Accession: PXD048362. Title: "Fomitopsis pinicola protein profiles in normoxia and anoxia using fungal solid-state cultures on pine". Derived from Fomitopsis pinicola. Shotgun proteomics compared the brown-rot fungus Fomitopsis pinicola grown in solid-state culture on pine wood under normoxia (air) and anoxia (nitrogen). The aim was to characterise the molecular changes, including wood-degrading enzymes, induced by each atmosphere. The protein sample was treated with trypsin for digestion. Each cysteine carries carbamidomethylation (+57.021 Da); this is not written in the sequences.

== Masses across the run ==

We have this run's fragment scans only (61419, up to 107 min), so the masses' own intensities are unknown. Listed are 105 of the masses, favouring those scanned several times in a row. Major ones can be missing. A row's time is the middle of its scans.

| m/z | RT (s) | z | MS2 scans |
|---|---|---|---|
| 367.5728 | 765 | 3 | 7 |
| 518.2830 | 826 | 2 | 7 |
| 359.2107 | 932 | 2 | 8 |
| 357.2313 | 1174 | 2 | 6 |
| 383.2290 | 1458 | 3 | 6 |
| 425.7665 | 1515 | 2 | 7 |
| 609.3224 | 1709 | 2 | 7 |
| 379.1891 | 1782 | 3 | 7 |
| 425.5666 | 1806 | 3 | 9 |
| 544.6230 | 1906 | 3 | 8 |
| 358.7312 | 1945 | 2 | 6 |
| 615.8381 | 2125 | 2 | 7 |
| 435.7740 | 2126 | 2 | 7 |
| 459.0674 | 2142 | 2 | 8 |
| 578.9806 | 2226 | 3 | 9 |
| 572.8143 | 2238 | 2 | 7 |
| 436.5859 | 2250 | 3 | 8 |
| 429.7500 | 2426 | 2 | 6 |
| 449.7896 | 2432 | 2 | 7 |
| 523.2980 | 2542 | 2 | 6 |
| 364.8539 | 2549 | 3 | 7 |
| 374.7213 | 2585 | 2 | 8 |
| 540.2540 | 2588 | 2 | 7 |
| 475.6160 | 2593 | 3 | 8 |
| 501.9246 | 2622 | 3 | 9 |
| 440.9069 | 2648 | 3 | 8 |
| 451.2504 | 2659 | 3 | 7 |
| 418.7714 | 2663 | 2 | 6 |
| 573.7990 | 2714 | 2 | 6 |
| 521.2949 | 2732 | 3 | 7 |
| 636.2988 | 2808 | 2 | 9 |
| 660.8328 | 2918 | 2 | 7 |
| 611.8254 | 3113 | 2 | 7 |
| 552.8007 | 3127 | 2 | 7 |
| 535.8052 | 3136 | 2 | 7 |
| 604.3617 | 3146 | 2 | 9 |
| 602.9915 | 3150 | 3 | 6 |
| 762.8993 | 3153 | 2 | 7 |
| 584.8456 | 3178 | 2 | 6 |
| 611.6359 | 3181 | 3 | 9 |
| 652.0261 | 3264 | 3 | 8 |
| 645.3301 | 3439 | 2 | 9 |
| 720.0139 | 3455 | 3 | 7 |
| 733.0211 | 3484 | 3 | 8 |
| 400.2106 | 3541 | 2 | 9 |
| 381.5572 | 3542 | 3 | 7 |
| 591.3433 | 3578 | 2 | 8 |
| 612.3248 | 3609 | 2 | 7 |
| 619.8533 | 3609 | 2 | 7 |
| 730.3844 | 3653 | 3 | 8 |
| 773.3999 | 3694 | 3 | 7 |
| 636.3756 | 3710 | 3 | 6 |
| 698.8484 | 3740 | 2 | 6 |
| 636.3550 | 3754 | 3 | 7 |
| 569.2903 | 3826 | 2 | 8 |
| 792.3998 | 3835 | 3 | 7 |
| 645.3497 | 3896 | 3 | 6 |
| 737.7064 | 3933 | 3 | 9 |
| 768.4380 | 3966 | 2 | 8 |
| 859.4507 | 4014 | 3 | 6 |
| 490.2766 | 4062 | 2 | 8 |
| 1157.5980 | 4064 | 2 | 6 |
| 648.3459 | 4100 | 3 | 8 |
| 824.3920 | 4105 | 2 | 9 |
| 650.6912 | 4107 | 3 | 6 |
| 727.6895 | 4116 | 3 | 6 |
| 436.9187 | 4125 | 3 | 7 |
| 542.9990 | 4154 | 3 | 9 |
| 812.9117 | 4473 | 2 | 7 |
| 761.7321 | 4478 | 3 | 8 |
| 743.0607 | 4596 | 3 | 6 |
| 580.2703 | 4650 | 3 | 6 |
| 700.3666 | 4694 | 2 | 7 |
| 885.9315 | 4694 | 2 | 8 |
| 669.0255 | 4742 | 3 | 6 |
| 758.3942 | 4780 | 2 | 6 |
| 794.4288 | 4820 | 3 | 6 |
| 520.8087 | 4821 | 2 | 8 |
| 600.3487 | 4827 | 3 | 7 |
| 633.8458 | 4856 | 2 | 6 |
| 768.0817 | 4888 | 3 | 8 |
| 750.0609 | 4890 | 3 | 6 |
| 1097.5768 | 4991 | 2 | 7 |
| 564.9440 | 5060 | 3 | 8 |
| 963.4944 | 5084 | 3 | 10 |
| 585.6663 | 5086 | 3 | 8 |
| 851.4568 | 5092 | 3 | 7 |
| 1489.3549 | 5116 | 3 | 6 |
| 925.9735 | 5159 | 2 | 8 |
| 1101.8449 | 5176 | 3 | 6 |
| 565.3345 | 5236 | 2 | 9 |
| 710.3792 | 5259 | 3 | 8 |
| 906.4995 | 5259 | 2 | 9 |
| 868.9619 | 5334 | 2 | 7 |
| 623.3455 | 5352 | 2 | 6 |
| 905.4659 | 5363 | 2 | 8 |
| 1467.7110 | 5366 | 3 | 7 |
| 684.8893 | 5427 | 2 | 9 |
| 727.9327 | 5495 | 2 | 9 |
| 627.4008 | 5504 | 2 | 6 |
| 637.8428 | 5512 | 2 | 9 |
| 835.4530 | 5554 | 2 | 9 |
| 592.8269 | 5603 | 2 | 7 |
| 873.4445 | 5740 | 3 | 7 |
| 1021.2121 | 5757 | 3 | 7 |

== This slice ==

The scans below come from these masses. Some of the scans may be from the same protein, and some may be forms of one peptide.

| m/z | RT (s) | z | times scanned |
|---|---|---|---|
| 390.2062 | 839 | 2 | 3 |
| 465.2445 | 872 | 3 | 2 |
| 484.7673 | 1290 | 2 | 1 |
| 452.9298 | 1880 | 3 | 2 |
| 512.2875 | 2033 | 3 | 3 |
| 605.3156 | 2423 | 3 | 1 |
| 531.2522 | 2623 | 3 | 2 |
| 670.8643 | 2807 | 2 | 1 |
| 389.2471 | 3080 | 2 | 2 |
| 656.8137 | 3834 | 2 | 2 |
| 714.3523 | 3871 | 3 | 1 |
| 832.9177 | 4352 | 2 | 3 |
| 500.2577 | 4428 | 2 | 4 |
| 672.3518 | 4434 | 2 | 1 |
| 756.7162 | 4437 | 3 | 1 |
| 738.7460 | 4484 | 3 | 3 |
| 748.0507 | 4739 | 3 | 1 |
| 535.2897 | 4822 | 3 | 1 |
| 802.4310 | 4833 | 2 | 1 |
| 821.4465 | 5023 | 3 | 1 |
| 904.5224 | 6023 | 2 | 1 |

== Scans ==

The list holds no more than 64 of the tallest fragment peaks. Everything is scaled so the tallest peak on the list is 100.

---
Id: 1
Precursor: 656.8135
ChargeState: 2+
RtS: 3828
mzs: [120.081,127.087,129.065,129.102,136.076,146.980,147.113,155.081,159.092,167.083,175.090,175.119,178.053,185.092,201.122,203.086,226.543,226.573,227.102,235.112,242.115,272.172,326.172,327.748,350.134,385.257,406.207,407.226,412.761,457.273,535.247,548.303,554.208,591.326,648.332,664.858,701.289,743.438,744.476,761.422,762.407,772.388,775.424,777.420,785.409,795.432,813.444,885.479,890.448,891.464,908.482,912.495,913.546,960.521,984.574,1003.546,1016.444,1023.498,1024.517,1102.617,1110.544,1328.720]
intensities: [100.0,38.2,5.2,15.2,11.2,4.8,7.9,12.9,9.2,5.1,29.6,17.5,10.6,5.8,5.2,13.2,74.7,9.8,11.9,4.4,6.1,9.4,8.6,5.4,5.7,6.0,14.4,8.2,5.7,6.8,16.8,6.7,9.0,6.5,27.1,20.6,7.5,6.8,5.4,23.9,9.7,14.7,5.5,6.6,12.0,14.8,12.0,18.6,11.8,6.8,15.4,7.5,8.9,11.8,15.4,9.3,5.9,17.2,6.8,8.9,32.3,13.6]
Marked peaks: 175.119: y1+, 406.207: y4+, 648.332: y6+, 761.422: y7+, 908.482: y8+, 1023.498: y9+, 1110.544: y10+, 203.086: b2+, 891.464: y8-NH3+, 175.090: a2+, 350.134: int. SDF, 120.081: immonium F
ID: AMSDFLVE[Methyl]SGSR [uncertain]
Source protein: Cytochrome P450 oxidoreductase OrdA-like protein (FOMPIDRAFT_152196, S8E679, Fomitopsis schrenkii), if the peptide is right

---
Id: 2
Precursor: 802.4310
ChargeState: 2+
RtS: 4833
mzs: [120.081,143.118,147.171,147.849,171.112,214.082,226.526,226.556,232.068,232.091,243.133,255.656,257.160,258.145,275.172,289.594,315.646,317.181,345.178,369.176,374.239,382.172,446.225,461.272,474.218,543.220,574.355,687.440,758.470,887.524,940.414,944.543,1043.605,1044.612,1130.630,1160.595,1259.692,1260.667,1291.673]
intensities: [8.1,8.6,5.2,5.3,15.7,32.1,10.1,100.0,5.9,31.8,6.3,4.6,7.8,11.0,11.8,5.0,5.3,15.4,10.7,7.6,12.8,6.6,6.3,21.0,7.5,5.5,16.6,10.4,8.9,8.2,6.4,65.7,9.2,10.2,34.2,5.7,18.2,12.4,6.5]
Marked peaks: 275.172: y2+, 374.239: y3+, 461.272: y4+, 574.355: y5+, 687.440: y6+, 758.470: y7+, 887.524: y8+, 944.543: y9+, 1043.605: y10+, 1130.630: y11+, 1259.692: y12+, 232.091: b3+, 345.178: b4+, 474.218: b5+, 257.160: y2-H2O+, 258.145: y2-NH3+, 214.082: b3-H2O+, 317.181: a4+, 446.225: a5+, 143.118: int. GL-CO, 171.112: int. GL, 243.133: int. LE, 1044.612: y10+ isotope
ID: SSGLESVGEAILSVQK [secure]
Source protein: NAD-binding protein (FOMPIDRAFT_118521, S8E0G7, Fomitopsis schrenkii)

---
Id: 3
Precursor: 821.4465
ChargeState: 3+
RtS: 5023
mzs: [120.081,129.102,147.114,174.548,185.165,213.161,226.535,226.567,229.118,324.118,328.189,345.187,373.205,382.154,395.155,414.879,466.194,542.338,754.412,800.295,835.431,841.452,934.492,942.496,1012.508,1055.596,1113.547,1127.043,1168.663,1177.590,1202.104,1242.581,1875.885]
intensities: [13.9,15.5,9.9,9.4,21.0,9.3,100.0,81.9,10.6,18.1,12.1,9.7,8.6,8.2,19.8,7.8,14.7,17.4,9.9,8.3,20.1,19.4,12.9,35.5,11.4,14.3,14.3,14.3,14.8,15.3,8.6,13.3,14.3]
Marked peaks: 542.338: y5+, 754.412: y7+, 841.452: y8+, 942.496: y9+, 1168.663: y11+, 324.118: b3-NH3+, 395.155: b4-NH3+, 466.194: b5-NH3+, 835.431: b9-H2O+, 934.492: b10-H2O+, 1177.590: b12-H2O+
ID: QPDAALGTVVENVLLTSPDAPAKR [probable]
Source protein: Cytochrome P450 oxidoreductase OrdA-like protein (FOMPIDRAFT_152196, S8E679, Fomitopsis schrenkii)

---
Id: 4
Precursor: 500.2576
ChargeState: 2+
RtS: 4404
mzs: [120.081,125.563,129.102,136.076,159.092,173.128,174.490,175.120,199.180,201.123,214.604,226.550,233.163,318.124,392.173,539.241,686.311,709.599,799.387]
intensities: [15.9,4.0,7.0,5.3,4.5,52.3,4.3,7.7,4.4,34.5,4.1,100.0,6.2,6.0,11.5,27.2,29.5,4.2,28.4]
Marked peaks: 175.120: y1+, 392.173: y3+, 539.241: y4+, 686.311: y5+, 799.387: y6+, 201.123: b2+, 318.124: y2-NH3+, 173.128: a2+, 120.081: immonium F
ID: SLLFFGCR [secure]
Source protein: Cytochrome P450 oxidoreductase OrdA-like protein (FOMPIDRAFT_152196, S8E679, Fomitopsis schrenkii)

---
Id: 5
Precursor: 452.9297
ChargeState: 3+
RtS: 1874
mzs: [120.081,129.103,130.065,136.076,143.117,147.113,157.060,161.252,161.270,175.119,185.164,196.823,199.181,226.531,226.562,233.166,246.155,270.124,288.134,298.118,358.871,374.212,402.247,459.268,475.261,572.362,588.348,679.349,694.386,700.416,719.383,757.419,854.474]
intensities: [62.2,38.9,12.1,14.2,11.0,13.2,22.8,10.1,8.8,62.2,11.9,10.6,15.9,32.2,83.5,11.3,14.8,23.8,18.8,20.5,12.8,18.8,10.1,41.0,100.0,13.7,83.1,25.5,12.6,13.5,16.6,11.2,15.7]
Marked peaks: 175.119: y1+, 402.247: y3+, 459.268: y4+, 572.362: y5+, 700.416: y7+, 757.419: y8+, 854.474: y9+, 233.166: a2+, 120.081: immonium F
ID: FIKNPGGALGQVR [secure]
Source protein: Cytochrome P450 oxidoreductase OrdA-like protein (FOMPIDRAFT_152196, S8E679, Fomitopsis schrenkii)

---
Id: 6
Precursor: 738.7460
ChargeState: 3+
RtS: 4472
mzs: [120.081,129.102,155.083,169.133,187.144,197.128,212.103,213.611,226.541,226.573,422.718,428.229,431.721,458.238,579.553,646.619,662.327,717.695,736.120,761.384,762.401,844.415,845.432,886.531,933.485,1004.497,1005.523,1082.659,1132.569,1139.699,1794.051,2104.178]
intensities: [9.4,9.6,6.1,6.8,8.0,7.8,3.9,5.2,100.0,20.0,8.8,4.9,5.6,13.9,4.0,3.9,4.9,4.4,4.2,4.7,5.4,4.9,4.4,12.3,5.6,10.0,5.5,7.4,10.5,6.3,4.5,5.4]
Marked peaks: 886.531: y9+, 1082.659: y11+, 1139.699: y12+, 662.327: b6+, 761.384: b7+, 431.721: b8++, 933.485: b9+, 1004.497: b10+, 1132.569: b12+, 129.102: y1-H2O+, 213.611: b4-H2O++, 844.415: b8-H2O+, 845.432: b8-NH3+, 422.718: b8-H2O++, 458.238: b9-H2O++, 120.081: immonium F
ID: RGETAFVTAAAGPVGATVVQLAK [probable]
Source protein: NAD-binding protein (FOMPIDRAFT_118521, S8E0G7, Fomitopsis schrenkii)

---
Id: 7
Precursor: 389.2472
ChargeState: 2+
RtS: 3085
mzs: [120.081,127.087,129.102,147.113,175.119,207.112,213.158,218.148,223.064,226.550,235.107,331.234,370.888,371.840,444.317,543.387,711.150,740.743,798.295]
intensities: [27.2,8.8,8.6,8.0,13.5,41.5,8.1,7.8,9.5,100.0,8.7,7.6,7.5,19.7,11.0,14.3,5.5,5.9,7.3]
Marked peaks: 147.113: y1+, 218.148: y2+, 331.234: y3+, 444.317: y4+, 543.387: y5+, 235.107: b2+, 129.102: y1-H2O+, 207.112: a2+, 120.081: immonium F
ID: SFVLLAK [secure]
Source protein: Cytochrome P450 oxidoreductase OrdA-like protein (FOMPIDRAFT_152196, S8E679, Fomitopsis schrenkii)

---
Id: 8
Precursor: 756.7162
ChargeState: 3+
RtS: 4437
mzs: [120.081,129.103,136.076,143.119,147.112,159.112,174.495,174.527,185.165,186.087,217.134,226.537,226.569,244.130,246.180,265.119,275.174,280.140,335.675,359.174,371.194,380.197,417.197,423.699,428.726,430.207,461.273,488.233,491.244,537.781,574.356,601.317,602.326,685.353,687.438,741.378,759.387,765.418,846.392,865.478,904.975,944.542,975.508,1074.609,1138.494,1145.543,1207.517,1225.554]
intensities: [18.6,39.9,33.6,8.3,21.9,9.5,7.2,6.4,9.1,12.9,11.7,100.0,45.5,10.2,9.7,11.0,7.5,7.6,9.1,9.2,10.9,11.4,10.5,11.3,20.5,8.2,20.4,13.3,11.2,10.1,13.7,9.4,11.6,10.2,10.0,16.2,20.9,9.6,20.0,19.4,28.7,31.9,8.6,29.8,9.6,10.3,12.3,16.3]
Relative to scan 2, the neutral mass is about 664.28 Da heavier. The peaks in common include that scan's y2+, y4+, y5+, y6+ and y9+. Shifted by that mass: scan 2's b5+ to 1138.494 (b10+ here).
Marked peaks: 147.112: y1+, 275.174: y2+, 461.273: y4+, 574.356: y5+, 687.438: y6+, 944.542: y9+, 265.119: b2+, 1138.494: b10+, 1225.554: b11+, 129.103: y1-H2O+, 1207.517: b11-H2O+, 244.130: int. SVG, 371.194: int. GEAI, 136.076: immonium Y
ID: YTEDRSSGLESVGEAILSVQK [probable]
Source protein: NAD-binding protein (FOMPIDRAFT_118521, S8E0G7, Fomitopsis schrenkii)

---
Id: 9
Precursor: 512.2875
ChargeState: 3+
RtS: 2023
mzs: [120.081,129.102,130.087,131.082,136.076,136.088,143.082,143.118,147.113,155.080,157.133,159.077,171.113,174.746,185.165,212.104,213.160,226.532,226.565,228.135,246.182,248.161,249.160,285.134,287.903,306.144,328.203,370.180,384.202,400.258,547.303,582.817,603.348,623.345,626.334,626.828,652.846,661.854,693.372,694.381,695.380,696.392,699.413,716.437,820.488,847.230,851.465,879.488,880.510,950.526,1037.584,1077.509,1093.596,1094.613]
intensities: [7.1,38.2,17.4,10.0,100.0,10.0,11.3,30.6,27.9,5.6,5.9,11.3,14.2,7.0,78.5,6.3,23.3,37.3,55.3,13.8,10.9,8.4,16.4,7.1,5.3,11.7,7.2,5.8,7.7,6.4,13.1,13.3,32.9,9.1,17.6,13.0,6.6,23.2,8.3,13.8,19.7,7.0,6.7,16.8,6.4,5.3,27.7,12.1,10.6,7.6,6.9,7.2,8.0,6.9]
Marked peaks: none made
ID: none found

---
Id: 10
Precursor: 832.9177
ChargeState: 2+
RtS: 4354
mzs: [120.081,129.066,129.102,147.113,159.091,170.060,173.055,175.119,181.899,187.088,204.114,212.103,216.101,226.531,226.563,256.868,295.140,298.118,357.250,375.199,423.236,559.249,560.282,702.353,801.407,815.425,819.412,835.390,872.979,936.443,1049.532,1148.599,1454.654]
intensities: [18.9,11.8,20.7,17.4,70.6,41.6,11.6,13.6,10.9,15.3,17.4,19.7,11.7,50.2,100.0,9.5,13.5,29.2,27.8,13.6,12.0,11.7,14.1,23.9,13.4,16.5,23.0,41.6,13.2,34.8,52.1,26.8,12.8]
Marked peaks: 175.119: y1+, 423.236: y3+, 835.390: y7+, 936.443: y8+, 1049.532: y9+, 1148.599: y10+, 187.088: b2-H2O+, 120.081: immonium F
ID: FGPNTVLTPAEDFTR [probable]
Source protein: Cytochrome P450 oxidoreductase OrdA-like protein (FOMPIDRAFT_152196, S8E679, Fomitopsis schrenkii)

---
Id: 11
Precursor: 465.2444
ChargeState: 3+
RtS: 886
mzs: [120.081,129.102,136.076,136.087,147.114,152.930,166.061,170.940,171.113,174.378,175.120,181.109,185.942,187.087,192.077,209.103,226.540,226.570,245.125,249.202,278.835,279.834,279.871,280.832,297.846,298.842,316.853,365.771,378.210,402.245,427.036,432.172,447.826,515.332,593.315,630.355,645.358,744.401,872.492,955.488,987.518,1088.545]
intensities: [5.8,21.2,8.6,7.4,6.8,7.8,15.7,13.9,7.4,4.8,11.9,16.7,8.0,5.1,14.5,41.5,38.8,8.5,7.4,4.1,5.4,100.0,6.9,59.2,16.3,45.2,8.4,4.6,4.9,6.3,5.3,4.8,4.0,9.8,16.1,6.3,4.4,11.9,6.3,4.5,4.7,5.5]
Marked peaks: 175.120: y1+, 402.245: y3+, 515.332: y4+, 630.355: y5+, 744.401: y6+, 872.492: y7+, 987.518: y8+, 593.315: y10++, 209.103: b2+, 1088.545: b10-NH3+, 181.109: a2+
ID: AHPTDKNDLLNR [secure]
Source protein: Cytochrome P450 oxidoreductase OrdA-like protein (FOMPIDRAFT_152196, S8E679, Fomitopsis schrenkii)

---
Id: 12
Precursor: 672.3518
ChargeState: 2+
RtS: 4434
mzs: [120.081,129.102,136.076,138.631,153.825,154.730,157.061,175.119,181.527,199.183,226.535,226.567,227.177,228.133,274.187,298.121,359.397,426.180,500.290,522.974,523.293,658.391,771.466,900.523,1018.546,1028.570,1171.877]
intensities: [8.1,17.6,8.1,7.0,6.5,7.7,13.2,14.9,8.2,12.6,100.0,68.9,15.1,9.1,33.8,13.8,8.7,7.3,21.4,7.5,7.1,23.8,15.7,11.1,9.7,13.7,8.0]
Marked peaks: 175.119: y1+, 274.187: y2+, 658.391: y6+, 771.466: y7+, 900.523: y8+, 1028.570: y9+, 298.121: b2-H2O+, 426.180: b3-H2O+
ID: EWQELGIVDVR [secure]
Source protein: Cytochrome P450 oxidoreductase OrdA-like protein (FOMPIDRAFT_152196, S8E679, Fomitopsis schrenkii)

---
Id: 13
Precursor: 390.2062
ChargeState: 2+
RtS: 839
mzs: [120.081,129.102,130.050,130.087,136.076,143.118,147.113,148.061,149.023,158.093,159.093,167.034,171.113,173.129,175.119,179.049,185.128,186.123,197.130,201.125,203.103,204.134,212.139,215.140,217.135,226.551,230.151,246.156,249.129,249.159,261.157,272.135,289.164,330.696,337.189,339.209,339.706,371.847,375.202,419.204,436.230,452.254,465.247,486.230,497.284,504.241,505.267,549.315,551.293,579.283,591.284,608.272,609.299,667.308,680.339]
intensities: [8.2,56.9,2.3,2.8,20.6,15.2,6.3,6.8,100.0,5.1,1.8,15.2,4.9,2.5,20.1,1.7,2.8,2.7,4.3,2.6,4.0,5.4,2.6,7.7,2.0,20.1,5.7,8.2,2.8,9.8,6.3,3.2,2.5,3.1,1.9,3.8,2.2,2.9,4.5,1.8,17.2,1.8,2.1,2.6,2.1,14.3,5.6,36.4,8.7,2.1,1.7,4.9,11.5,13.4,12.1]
Marked peaks: 147.113: y1+, 204.134: y2+, 261.157: y3+, 465.247: y5+, 609.299: y7+, 680.339: y8+, 171.113: b2+, 129.102: y1-H2O+, 130.087: y1-NH3+, 186.123: y2-H2O+, 143.118: a2+, 120.081: immonium F
ID: VAGSGFGGK [probable]
Source protein: RNA helicase (FOMPIDRAFT_1159806, S8EHM6, Fomitopsis schrenkii)

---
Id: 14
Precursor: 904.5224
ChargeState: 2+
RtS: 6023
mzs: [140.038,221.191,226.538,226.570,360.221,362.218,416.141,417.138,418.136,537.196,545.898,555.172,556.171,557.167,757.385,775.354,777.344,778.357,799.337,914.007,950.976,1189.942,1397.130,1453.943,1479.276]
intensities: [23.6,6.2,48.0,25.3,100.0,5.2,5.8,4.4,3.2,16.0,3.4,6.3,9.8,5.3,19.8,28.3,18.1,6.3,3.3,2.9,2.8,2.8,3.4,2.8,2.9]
Marked peaks: none made
ID: no peptide assigned

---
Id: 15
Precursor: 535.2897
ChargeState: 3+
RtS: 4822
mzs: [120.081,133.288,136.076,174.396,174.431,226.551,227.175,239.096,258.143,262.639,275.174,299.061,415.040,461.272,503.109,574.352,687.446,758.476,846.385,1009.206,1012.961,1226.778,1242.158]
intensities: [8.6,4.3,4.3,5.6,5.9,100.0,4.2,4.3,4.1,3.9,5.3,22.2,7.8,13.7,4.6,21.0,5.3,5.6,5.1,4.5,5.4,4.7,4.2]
The same neutral mass as scan 2, at another charge and at about the same time. The peaks in common include that scan's y2+, y4+, y5+, y6+ and y7+.
Marked peaks: 275.174: y2+, 461.272: y4+, 574.352: y5+, 687.446: y6+, 758.476: y7+, 846.385: b9+, 258.143: y2-NH3+
ID: SSGLESVGEAILSVQK [probable]
Source protein: NAD-binding protein (FOMPIDRAFT_118521, S8E0G7, Fomitopsis schrenkii)

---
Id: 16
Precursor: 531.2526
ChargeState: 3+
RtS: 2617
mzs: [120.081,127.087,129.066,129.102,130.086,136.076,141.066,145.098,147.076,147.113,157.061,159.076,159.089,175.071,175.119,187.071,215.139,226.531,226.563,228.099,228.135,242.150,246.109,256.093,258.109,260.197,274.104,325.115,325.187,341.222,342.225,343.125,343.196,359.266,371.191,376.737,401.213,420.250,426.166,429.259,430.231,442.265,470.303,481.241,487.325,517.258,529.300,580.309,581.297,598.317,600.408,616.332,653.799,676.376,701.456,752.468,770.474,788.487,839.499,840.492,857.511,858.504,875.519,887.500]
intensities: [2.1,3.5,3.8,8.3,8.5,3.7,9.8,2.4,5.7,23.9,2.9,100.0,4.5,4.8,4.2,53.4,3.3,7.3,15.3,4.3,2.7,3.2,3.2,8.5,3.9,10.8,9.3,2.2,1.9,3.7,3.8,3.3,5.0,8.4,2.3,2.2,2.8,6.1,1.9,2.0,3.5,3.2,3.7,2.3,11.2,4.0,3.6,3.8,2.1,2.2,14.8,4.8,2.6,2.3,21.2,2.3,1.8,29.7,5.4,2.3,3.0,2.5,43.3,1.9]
Marked peaks: 175.119: y1+, 401.213: y3+, 676.376: y5+, 653.799: y11++, 120.081: immonium F, 159.089: immonium W
ID: VWGEDAEEFKPER [probable]
Source protein: Cytochrome P450 oxidoreductase OrdA-like protein (FOMPIDRAFT_152196, S8E679, Fomitopsis schrenkii)
Looks chimeric with: DASSTLQVIK, 2+, precursor 531.30. Ions: 147.113: y1+, 187.071: b2+, 260.197: y2+, 274.104: b3+, 359.266: y3+, 487.325: y4+, 600.408: y5+, 701.456: y6+, 788.487: y7+, 875.519: y8+

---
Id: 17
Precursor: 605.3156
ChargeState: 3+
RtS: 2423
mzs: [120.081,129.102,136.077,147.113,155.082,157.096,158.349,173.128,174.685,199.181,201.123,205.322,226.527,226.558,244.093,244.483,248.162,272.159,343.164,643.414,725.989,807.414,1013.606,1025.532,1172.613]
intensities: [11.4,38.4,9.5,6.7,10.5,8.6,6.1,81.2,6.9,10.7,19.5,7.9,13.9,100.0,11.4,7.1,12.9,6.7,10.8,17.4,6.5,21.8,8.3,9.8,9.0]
Marked peaks: 147.113: y1+, 248.162: y2+, 1025.532: y8+, 1172.613: y9+, 807.414: y14++, 201.123: b2+, 129.102: y1-H2O+, 173.128: a2+, 244.093: int. GAD, 343.164: int. GADV, 120.081: immonium F, 136.077: immonium Y
ID: SLGADVVFNYKKEDTK [probable]
Source protein: NAD-binding protein (FOMPIDRAFT_118521, S8E0G7, Fomitopsis schrenkii)

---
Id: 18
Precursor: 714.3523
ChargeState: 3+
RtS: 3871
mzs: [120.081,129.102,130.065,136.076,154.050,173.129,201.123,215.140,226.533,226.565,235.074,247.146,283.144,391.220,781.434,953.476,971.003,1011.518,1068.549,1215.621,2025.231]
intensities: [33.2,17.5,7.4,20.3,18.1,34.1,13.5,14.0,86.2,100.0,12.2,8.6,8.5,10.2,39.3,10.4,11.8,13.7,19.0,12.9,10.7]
Marked peaks: 781.434: y7+, 391.220: y7++, 1068.549: y10+, 1215.621: y11+, 953.476: y17++, 235.074: b2+, 120.081: immonium F, 136.076: immonium Y
ID: SM[Oxidation]EYSVIVFDTAPTGHTLR selected as M+1 [uncertain]
Source protein: ArsA/GET3 Anion-transporting ATPase-like domain-containing protein (FOMPIDRAFT_1031682, S8E3V1, Fomitopsis schrenkii), if the peptide is right

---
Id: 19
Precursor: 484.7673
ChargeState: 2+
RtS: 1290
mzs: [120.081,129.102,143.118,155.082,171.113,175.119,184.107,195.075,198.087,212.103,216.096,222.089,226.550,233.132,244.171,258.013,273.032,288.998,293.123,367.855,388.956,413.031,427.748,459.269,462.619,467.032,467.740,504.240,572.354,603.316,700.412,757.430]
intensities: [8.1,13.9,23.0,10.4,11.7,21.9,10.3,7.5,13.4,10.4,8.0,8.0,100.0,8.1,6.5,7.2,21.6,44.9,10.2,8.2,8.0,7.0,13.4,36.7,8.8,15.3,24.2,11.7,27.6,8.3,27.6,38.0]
Compared with scan 5, this peptide measures about 388.25 Da lighter. Recurring here: that scan's y1+, y4+, y5+, y7+ and y8+.
Marked peaks: 175.119: y1+, 459.269: y4+, 572.354: y5+, 700.412: y7+, 757.430: y8+, 427.748: y9++, 212.103: b2+, 195.075: b2-NH3+, 184.107: a2+
ID: NPGGALGQVR [secure]
Source protein: Cytochrome P450 oxidoreductase OrdA-like protein (FOMPIDRAFT_152196, S8E679, Fomitopsis schrenkii)

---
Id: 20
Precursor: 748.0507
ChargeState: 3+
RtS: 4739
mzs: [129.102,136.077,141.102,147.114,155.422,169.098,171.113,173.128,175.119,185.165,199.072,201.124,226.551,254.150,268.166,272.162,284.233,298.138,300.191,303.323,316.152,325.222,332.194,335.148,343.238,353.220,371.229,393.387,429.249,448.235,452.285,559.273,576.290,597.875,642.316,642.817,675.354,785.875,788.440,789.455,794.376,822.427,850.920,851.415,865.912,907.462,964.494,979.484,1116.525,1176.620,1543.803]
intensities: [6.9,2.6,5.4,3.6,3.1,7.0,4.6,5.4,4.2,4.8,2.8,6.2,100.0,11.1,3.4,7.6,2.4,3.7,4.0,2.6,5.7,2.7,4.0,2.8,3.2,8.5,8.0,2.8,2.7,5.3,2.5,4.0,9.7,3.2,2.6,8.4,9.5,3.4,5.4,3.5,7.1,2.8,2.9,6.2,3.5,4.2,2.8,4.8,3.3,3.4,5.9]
Marked peaks: 147.114: y1+, 332.194: y3+, 979.484: y9+, 642.817: y12++, 794.376: y15++, 850.920: y16++, 907.462: y17++, 316.152: b3+, 129.102: y1-H2O+, 199.072: b2-H2O+, 298.138: b3-H2O+
ID: ESVLLISTDPAHNLSDAFGQK [probable]
Source protein: ArsA/GET3 Anion-transporting ATPase-like domain-containing protein (FOMPIDRAFT_1031682, S8E3V1, Fomitopsis schrenkii)

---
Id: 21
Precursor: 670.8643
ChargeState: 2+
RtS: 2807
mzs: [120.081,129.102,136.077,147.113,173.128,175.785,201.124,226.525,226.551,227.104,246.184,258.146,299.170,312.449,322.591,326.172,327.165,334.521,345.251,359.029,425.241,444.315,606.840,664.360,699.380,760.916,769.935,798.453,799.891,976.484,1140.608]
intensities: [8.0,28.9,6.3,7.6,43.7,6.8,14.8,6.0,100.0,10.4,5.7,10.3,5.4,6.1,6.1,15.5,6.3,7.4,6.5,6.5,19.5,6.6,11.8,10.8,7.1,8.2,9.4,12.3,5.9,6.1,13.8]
Marked peaks: 147.113: y1+, 699.380: y5+, 798.453: y6+, 1140.608: y10+, 201.124: b2+, 258.146: b3+, 129.102: y1-H2O+, 173.128: a2+, 120.081: immonium F, 136.077: immonium Y
ID: SLGADVVFNYKK [probable]
Source protein: NAD-binding protein (FOMPIDRAFT_118521, S8E0G7, Fomitopsis schrenkii)

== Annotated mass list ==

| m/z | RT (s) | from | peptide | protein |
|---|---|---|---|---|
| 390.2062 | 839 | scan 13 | VAGSGFGGK | RNA helicase (S8EHM6) |
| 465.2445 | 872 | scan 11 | AHPTDKNDLLNR | Cytochrome P450 oxidoreductase OrdA-like protein (S8E679) |
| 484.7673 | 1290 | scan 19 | NPGGALGQVR | Cytochrome P450 oxidoreductase OrdA-like protein (S8E679) |
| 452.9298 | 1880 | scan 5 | FIKNPGGALGQVR | Cytochrome P450 oxidoreductase OrdA-like protein (S8E679) |
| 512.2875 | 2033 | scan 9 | no label | - |
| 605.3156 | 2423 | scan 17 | SLGADVVFNYKKEDTK | NAD-binding protein (S8E0G7) |
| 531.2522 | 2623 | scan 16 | VWGEDAEEFKPER | Cytochrome P450 oxidoreductase OrdA-like protein (S8E679) |
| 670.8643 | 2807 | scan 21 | SLGADVVFNYKK | NAD-binding protein (S8E0G7) |
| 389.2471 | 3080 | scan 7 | SFVLLAK | Cytochrome P450 oxidoreductase OrdA-like protein (S8E679) |
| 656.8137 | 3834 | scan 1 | AMSDFLVE[Methyl]SGSR (only a guess) | Cytochrome P450 oxidoreductase OrdA-like protein (S8E679), if the peptide is right |
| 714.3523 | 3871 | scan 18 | SM[Oxidation]EYSVIVFDTAPTGHTLR selected as M+1 (uncertain) | ArsA/GET3 Anion-transporting ATPase-like domain-containing protein (S8E3V1), if the peptide is right |
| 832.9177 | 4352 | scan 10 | FGPNTVLTPAEDFTR | Cytochrome P450 oxidoreductase OrdA-like protein (S8E679) |
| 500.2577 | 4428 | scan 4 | SLLFFGCR | Cytochrome P450 oxidoreductase OrdA-like protein (S8E679) |
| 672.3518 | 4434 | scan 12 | EWQELGIVDVR | Cytochrome P450 oxidoreductase OrdA-like protein (S8E679) |
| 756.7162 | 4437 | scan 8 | YTEDRSSGLESVGEAILSVQK | NAD-binding protein (S8E0G7) |
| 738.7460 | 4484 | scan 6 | RGETAFVTAAAGPVGATVVQLAK | NAD-binding protein (S8E0G7) |
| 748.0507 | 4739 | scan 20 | ESVLLISTDPAHNLSDAFGQK | ArsA/GET3 Anion-transporting ATPase-like domain-containing protein (S8E3V1) |
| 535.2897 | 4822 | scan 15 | SSGLESVGEAILSVQK | NAD-binding protein (S8E0G7) |
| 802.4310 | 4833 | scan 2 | SSGLESVGEAILSVQK | NAD-binding protein (S8E0G7) |
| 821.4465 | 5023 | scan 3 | QPDAALGTVVENVLLTSPDAPAKR | Cytochrome P450 oxidoreductase OrdA-like protein (S8E679) |
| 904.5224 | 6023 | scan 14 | no label | - |

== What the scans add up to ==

- Scans 2, 6, 8, 15, 17 and 21: 5 peptides of NAD-binding protein (FOMPIDRAFT_118521, S8E0G7, Fomitopsis schrenkii). These scans cover residues 163-185, 206-221 and 315-335 of its 350 residues.
- Scans 3, 4, 5, 7, 10, 11, 12, 16 and 19: 9 peptides of Cytochrome P450 oxidoreductase OrdA-like protein (FOMPIDRAFT_152196, S8E679, Fomitopsis schrenkii). These scans cover residues 28-34, 67-79, 133-147, 224-235, 366-378, 673-696, 940-947 and 962-972 of its 1058 residues. Scan 1 may belong here too.